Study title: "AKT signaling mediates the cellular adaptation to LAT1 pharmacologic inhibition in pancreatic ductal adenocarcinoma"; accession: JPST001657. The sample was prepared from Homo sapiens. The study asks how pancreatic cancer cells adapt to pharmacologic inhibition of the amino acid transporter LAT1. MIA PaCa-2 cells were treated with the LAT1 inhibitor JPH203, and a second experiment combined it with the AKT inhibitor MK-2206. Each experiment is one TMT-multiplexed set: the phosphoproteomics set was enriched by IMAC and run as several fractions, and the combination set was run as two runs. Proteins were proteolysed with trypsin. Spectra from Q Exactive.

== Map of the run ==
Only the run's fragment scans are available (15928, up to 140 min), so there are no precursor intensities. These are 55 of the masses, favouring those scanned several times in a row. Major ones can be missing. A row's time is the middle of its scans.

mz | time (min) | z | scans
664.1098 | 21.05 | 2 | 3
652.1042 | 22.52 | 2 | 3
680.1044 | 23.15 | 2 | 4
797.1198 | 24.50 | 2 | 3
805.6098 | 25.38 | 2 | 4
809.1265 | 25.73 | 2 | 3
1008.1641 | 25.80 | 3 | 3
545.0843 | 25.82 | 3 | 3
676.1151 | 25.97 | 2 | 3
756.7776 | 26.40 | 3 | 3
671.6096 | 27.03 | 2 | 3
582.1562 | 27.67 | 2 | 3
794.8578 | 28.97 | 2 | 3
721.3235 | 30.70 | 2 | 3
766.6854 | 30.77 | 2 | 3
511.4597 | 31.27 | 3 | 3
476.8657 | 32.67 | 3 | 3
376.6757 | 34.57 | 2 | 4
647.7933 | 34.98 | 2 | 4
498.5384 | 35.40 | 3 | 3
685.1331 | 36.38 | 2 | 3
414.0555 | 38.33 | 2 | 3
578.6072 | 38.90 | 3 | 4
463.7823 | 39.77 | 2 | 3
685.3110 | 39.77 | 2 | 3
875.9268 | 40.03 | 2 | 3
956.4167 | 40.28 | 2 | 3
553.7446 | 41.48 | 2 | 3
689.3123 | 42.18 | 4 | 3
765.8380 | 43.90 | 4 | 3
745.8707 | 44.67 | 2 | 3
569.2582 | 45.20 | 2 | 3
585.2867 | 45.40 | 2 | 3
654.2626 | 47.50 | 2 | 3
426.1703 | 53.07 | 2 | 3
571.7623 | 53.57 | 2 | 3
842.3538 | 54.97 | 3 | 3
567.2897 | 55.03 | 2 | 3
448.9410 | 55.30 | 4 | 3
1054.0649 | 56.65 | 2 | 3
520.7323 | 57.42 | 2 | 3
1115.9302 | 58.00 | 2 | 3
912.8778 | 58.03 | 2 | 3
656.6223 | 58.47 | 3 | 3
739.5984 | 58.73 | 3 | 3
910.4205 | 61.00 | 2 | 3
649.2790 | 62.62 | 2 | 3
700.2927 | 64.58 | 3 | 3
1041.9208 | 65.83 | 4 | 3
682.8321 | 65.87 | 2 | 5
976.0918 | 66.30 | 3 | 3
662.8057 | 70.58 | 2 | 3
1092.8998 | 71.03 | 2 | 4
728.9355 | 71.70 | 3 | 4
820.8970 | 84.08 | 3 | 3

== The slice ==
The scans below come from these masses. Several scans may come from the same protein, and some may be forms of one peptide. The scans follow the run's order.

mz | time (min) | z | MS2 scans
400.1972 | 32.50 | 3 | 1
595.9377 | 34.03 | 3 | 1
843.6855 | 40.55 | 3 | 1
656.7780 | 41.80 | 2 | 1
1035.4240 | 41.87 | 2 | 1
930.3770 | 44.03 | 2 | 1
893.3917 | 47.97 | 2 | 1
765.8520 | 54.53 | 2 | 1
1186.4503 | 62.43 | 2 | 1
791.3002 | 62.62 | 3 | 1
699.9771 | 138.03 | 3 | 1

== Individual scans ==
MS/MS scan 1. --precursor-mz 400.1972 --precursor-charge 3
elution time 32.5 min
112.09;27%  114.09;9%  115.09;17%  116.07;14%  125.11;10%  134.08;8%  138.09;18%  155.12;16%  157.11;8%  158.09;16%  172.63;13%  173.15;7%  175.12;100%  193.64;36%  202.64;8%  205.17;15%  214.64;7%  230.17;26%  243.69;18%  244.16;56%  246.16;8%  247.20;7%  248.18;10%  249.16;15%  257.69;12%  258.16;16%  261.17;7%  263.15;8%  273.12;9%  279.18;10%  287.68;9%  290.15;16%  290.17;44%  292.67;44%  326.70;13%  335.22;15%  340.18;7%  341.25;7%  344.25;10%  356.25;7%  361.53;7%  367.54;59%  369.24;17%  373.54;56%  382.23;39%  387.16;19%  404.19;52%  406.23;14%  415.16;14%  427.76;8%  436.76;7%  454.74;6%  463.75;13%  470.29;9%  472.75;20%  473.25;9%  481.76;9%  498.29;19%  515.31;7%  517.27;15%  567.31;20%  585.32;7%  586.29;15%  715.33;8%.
Rank 1: (tmt)-RES(ph)INDR (secure, 99%)
Source protein: Tyrosine-protein kinase BAZ1B (BAZ1B, Q9UIG0)
Assignments:
175.12 y1
367.54 precursor-H3PO4(3+)
404.19 y3
292.67 b3-H3PO4(2+)
193.64 b1(2+)
112.09 R-NH3 immonium
230.17 cleaved tag
387.16 y3-NH3
498.29 b2-NH3
158.09 y1-NH3
290.15 y2
258.16 b2(2+)
586.29 y5-H3PO4
517.27 y4
406.23 b5-H3PO4(2+)
463.75 b6-H3PO4(2+)
273.12 y2-NH3
715.33 y6-H3PO4
157.11 y1-H2O
515.31 b2

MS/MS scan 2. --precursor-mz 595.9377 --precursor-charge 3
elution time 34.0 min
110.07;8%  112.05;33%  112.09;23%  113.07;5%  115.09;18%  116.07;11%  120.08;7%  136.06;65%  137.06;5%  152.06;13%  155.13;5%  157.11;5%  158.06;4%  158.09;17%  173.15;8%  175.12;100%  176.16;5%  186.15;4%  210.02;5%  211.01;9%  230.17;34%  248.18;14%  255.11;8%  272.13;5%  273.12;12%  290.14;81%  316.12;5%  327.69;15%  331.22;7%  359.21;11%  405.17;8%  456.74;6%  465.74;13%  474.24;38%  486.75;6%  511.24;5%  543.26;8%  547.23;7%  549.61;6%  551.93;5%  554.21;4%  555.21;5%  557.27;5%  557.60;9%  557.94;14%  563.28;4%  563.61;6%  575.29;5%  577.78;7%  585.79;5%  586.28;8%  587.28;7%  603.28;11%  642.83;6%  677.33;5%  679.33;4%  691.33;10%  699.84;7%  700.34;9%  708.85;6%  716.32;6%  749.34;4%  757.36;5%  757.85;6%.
Rank 1: (tmt)-EDEGRRES(ph)IN(deam)DR (probable, 90%)
Source protein: Tyrosine-protein kinase BAZ1B (BAZ1B, Q9UIG0)
Assignments:
175.12 y1
290.14 y2
474.24 b2
230.17 cleaved tag
112.09 R-NH3 immonium
158.09 y1-NH3
273.12 y2-NH3
359.21 b1
603.28 b3
700.34 b10-H3PO4(2+) iso1
405.17 y3
587.28 y5-H3PO4
331.22 a1
699.84 b10-H3PO4(2+)
716.32 y6-H3PO4
486.75 b6(2+)
563.61 precursor-H3PO4(3+) iso1
757.85 b11-H3PO4(2+) iso1
585.79 b8-H3PO4(2+)
575.29 a3
757.36 b11-H3PO4(2+)
157.11 y1-H2O
272.13 y2-H2O
563.28 precursor-H3PO4(3+)

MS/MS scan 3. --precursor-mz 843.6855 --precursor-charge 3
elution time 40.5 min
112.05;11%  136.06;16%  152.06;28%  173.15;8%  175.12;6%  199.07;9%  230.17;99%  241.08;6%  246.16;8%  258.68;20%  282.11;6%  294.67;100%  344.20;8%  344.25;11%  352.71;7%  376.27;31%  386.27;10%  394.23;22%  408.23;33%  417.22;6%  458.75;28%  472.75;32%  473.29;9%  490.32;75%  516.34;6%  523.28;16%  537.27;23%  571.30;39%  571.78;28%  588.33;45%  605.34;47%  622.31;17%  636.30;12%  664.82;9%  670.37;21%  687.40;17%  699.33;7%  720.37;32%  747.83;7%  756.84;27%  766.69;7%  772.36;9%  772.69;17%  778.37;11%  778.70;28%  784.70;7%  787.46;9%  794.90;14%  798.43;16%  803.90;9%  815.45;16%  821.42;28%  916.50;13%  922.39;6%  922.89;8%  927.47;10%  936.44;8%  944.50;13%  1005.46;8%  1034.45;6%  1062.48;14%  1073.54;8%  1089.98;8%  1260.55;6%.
Rank 1: (tmt)-RSDVQEES(ph)EGS(ph)DTDDNK(tmt) (secure, 99%)
Source protein: Tyrosine-protein kinase BAZ1B (BAZ1B, Q9UIG0)
Assignments:
294.67 b3(2+)
230.17 cleaved tag
490.32 y2
605.34 y3
588.33 b3
571.30 b3-NH3
408.23 b5(2+)
720.37 y4
472.75 b6(2+)
376.27 y1
571.78 b8-H3PO4(2+)
821.42 y5
537.27 b7(2+)
670.37 b4-NH3
687.40 b4
798.43 b5-NH3
815.45 b5
1062.48 y8-H3PO4
916.50 a6
944.50 b6
636.30 b9-H3PO4(2+)
927.47 b6-NH3
386.27 b1
664.82 b10-H3PO4(2+)
473.29 y2-NH3
787.46 a5
344.20 b4(2+)
1005.46 y7-H3PO4
936.44 y6
1073.54 b7

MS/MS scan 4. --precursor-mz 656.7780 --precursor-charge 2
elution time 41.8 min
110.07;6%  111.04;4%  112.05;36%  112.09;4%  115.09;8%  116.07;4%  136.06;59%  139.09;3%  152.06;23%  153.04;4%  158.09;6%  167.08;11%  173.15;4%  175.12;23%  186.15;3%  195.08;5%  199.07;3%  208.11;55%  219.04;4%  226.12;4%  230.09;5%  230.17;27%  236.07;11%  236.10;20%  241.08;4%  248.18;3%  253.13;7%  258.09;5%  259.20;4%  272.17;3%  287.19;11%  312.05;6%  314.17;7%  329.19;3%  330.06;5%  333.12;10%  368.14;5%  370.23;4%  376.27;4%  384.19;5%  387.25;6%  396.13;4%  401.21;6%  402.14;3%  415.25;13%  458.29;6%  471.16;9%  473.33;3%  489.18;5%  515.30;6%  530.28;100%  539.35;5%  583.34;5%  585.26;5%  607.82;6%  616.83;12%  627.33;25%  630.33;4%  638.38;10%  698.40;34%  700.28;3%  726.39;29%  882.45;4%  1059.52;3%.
Rank 1: (tmt)-GQDPVSS(ph)PC(cam)G (probable, 95%)
Source protein: Chloride channel CLIC-like protein 1 (CLCC1, Q96S66)
Assignments:
530.28 b3
698.40 a5
726.39 b5
230.17 cleaved tag
627.33 b4
415.25 b2
287.19 b1
236.07 y2
333.12 y3
387.25 a2
489.18 y5-H3PO4
259.20 a1
882.45 b7-H3PO4
402.14 y4-H3PO4

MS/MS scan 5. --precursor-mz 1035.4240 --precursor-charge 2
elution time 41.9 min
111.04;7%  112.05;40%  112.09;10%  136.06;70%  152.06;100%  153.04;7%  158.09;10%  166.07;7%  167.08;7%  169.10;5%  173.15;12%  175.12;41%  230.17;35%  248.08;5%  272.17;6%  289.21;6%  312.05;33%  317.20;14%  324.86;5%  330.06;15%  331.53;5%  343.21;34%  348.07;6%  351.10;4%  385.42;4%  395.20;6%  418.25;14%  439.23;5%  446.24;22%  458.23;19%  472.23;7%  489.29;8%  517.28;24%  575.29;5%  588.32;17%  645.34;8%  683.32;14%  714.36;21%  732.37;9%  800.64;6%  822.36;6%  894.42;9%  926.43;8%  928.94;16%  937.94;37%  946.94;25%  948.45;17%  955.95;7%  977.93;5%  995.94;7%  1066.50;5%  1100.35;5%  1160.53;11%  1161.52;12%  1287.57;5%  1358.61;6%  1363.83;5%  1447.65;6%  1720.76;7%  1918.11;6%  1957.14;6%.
Rank 1: (tmt)-SEAAGS(ph)PDQGSTYS(ph)PAR (probable, 90%)
Source protein: Chloride channel CLIC-like protein 1 (CLCC1, Q96S66)
Assignments:
175.12 y1
230.17 cleaved tag
343.21 y3
517.28 b3
446.24 b2
714.36 b6-H3PO4
588.32 b4
948.45 y9-H3PO4
317.20 b1
418.25 a2
1160.53 y11-H3PO4
158.09 y1-NH3
112.09 R-NH3 immonium
645.34 b5
926.43 b8-H3PO4
489.29 a3
289.21 a1
575.29 y5-H3PO4

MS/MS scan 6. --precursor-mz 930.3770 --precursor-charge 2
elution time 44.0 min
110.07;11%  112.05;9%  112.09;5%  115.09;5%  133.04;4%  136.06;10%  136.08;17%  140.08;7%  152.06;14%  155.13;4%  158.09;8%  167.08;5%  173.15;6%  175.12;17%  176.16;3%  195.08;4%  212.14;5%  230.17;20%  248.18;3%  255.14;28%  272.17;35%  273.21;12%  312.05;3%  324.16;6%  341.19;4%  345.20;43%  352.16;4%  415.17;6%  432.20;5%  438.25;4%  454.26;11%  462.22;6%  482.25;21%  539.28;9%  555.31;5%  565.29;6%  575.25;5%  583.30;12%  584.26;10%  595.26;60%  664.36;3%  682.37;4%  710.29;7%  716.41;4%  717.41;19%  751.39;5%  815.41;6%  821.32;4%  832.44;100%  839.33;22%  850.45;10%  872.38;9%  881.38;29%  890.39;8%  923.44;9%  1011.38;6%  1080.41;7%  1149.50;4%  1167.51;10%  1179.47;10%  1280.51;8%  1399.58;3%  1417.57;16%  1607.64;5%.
Rank 1: (tmt)-DHTVS(ph)GDEDYC(cam)PR (secure, 99%)
Source protein: Tyrosine-protein kinase BAZ1B (BAZ1B, Q9UIG0)
Assignments:
595.26 y4
345.20 b1
272.17 y2
881.38 precursor-H3PO4(2+)
255.14 y2-NH3
839.33 y6
482.25 b2
230.17 cleaved tag
136.08 Y immonium
175.12 y1
1417.57 y12-H3PO4
583.30 b3
454.26 a2
110.07 H immonium
1167.51 b9-H3PO4
1179.47 y10-H3PO4
584.26 b9-H3PO4(2+)
923.44 b7-H3PO4
1280.51 y11-H3PO4
158.09 y1-NH3
1080.41 y9-H3PO4
710.29 y5
1011.38 y8
565.29 b3-H2O
415.17 y3-NH3
462.22 b7-H3PO4(2+)
112.09 R-NH3 immonium
432.20 y3
555.31 a3
751.39 b5-H3PO4
682.37 b4
821.32 y6-H2O
133.04 C(cam) immonium
664.36 b4-H2O

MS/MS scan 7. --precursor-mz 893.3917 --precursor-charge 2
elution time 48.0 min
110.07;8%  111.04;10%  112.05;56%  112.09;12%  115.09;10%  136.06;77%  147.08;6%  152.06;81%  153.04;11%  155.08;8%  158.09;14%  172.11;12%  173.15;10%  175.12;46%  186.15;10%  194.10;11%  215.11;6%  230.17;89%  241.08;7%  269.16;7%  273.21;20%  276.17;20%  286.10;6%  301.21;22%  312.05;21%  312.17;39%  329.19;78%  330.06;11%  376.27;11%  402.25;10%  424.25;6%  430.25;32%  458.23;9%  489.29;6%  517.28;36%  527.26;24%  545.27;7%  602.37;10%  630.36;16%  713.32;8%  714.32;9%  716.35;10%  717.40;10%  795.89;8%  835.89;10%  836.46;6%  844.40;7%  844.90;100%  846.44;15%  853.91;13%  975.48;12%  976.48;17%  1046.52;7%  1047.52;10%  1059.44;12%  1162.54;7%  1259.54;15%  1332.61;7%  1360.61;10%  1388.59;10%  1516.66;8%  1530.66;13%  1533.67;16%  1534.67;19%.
Rank 1: (tmt)-AESISEEADS(ph)EPGR (secure, 99%)
Source protein: Bromodomain and WD repeat-containing protein 1 (BRWD1, Q9NSI6)
Assignments:
230.17 cleaved tag
329.19 y3
175.12 y1
312.17 y3-NH3
517.28 b3
430.25 b2
527.26 y5-H3PO4
301.21 b1
273.21 a1
630.36 b4
846.44 b6
158.09 y1-NH3
975.48 b7
112.09 R-NH3 immonium
717.40 b5
602.37 a4
402.25 a2
458.23 y4
713.32 y7-H3PO4
1046.52 b8
844.40 precursor-H3PO4(2+)
489.29 a3
215.11 y2-NH3

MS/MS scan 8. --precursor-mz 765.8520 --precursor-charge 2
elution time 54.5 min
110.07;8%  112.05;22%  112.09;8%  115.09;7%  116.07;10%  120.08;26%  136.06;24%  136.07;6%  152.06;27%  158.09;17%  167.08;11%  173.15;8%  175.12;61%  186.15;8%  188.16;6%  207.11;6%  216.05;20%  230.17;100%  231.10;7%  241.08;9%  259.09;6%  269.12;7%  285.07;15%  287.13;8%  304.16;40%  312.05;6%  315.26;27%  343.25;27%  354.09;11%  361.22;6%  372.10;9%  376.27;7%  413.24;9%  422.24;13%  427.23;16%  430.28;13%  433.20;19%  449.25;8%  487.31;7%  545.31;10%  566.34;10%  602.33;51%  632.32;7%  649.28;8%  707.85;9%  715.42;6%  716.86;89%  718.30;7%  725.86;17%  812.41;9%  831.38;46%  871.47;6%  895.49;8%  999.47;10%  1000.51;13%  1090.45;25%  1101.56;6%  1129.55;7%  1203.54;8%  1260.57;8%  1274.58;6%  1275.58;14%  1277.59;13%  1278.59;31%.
Rank 1: (tmt)-ISGDLS(ph)SEEER (probable, 85%) or (tmt)-ISGDLSS(ph)EEER (outside chance, 15%)
The site of the modification is ambiguous.
Source protein: Bromodomain and WD repeat-containing protein 1 (BRWD1, Q9NSI6)
Assignments under the best match:
230.17 cleaved tag
716.86 precursor-H3PO4(2+)
175.12 y1
602.33 b4
831.38 y7-H3PO4
304.16 y2
315.26 a1
343.25 b1
1090.45 y10-H3PO4
433.20 y3
158.09 y1-NH3
430.28 b2
1000.51 b8-H3PO4
241.08 internal-EE-H2O
112.09 R-NH3 immonium
287.13 y2-NH3
649.28 y5
231.10 internal-EE-CO
487.31 b3
1129.55 b9-H3PO4
718.30 y6-H3PO4
871.47 b7-H3PO4
259.09 internal-EE
715.42 b5

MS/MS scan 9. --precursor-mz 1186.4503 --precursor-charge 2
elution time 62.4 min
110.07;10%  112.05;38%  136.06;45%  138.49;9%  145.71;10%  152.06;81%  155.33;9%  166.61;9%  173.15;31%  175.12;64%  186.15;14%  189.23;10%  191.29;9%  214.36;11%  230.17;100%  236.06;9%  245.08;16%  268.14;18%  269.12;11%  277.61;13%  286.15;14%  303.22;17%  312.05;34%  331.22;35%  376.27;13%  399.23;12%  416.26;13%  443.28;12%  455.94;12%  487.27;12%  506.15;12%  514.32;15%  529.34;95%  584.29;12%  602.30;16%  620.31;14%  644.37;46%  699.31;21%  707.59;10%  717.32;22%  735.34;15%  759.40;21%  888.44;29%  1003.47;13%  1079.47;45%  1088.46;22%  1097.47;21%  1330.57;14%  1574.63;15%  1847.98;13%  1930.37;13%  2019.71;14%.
Rank 1: (tmt)-TSS(ph)DDES(ph)EEDEDDLLQR (favoured, 70%) or (tmt)-TS(ph)SDDES(ph)EEDEDDLLQR (outside chance, 30%)
The site of the modification is ambiguous.
Source protein: U3 small nucleolar RNA-associated protein 18 homolog (UTP18, Q9Y5J1)
Assignments under the best match:
230.17 cleaved tag
529.34 y4
175.12 y1
644.37 y5
331.22 b1
888.44 y7
717.32 b5-H3PO4
759.40 y6
303.22 a1
602.30 b4-H3PO4
286.15 y2-NH3
1330.57 y11-H3PO4
1003.47 y8
416.26 y3
487.27 b3-H3PO4
399.23 y3-NH3

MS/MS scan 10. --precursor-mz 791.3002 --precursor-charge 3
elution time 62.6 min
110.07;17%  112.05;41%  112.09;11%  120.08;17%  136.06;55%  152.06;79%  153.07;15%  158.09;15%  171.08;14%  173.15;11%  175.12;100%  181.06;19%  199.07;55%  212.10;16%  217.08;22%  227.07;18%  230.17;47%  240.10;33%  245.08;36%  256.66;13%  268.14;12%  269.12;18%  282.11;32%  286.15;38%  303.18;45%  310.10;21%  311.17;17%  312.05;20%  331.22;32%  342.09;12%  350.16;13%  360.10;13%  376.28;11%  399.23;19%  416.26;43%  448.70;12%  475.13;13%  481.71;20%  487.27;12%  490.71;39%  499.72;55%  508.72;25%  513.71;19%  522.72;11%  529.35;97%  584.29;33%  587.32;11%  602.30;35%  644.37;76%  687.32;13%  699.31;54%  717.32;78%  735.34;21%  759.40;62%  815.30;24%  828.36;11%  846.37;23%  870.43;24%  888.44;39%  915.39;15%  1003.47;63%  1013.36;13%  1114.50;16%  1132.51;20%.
Rank 1: (tmt)-TSS(ph)DDES(ph)EEDEDDLLQR (uncertain, 55%) or (tmt)-TS(ph)SDDES(ph)EEDEDDLLQR (uncertain, 40%)
The site of the modification is ambiguous.
Source protein: U3 small nucleolar RNA-associated protein 18 homolog (UTP18, Q9Y5J1)
Assignments under the best match:
175.12 y1
529.35 y4
717.32 b5-H3PO4
644.37 y5
1003.47 y8
759.40 y6
230.17 cleaved tag
303.18 y2
416.26 y3
888.44 y7
286.15 y2-NH3
245.08 internal-DE
602.30 b4-H3PO4
331.22 b1
870.43 y7-H2O
815.30 b5
846.37 b6-H3PO4
217.08 internal-DE-CO
1132.51 y9
399.23 y3-NH3
227.07 internal-DE-H2O
1114.50 y9-H2O
158.09 y1-NH3
475.13 internal-DEDD
360.10 internal-DDE
1013.36 b7-H3PO4
487.27 b3-H3PO4
342.09 internal-DDE-H2O
112.09 R-NH3 immonium

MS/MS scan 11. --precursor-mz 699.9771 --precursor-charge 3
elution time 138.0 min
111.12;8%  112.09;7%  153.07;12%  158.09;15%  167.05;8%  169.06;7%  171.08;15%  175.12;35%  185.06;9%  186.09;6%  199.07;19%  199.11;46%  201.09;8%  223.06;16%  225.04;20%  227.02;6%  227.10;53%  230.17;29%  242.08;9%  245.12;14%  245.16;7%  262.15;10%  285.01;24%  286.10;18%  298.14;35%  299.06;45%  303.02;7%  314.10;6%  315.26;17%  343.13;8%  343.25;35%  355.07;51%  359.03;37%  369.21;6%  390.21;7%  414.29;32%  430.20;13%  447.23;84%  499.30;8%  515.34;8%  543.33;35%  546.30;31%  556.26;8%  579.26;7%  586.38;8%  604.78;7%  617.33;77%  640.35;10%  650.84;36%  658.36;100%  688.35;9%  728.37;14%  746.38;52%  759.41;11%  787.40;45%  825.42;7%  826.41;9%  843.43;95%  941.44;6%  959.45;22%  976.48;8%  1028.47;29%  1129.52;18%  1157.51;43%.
Rank 1: (tmt)-LAEDEGDS(ph)EPEAVGQSR (secure, 99%)
Source protein: Tyrosine-protein kinase BAZ1B (BAZ1B, Q9UIG0)
Assignments:
658.36 b4
843.43 y8
447.23 y4
617.33 y6
227.10 internal-EP
746.38 y7
199.11 internal-EP-CO
787.40 b5
1157.51 b9-H3PO4
175.12 y1
298.14 internal-PEA
343.25 b1
543.33 b3
414.29 b2
546.30 y5
230.17 cleaved tag
1028.47 b8-H3PO4
959.45 b7
315.26 a1
158.09 y1-NH3
728.37 y7-H2O
245.12 y2-NH3
430.20 y4-NH3
759.41 a5
262.15 y2
640.35 b4-H2O
826.41 b6-H2O
515.34 a3
201.09 internal-AE
112.09 R-NH3 immonium
390.21 y3
825.42 y8-H2O
941.44 b7-H2O
186.09 internal-GQ

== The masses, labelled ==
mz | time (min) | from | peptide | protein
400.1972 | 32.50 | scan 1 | (tmt)-RES(ph)INDR | BAZ1B
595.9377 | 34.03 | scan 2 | (tmt)-EDEGRRES(ph)IN(deam)DR | BAZ1B
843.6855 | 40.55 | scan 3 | (tmt)-RSDVQEES(ph)EGS(ph)DTDDNK(tmt) | BAZ1B
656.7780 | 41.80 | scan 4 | (tmt)-GQDPVSS(ph)PC(cam)G | CLCC1
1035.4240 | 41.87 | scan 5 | (tmt)-SEAAGS(ph)PDQGSTYS(ph)PAR | CLCC1
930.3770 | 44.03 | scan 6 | (tmt)-DHTVS(ph)GDEDYC(cam)PR | BAZ1B
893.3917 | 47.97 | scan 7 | (tmt)-AESISEEADS(ph)EPGR | BRWD1
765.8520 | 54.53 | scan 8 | (tmt)-ISGDLS(ph)SEEER (site uncertain) | BRWD1
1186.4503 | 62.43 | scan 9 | (tmt)-TSS(ph)DDES(ph)EEDEDDLLQR (site uncertain) | UTP18
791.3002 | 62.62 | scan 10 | (tmt)-TSS(ph)DDES(ph)EEDEDDLLQR (site uncertain) | UTP18
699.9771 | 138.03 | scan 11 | (tmt)-LAEDEGDS(ph)EPEAVGQSR | BAZ1B

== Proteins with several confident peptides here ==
- Scans 1, 2, 3, 6 and 11: 5 peptides of Tyrosine-protein kinase BAZ1B (BAZ1B, Q9UIG0). These scans cover residues 182-193, 698-714, 943-955 and 1461-1477 of its 1483 residues.
- Scans 4 and 5: 2 peptides of Chloride channel CLIC-like protein 1 (CLCC1, Q96S66). These scans cover residues 519-535 and 542-551 of its 551 residues.
- Scans 7 and 8: 2 peptides of Bromodomain and WD repeat-containing protein 1 (BRWD1, Q9NSI6). These scans cover residues 413-423 and 1784-1797 of its 2320 residues.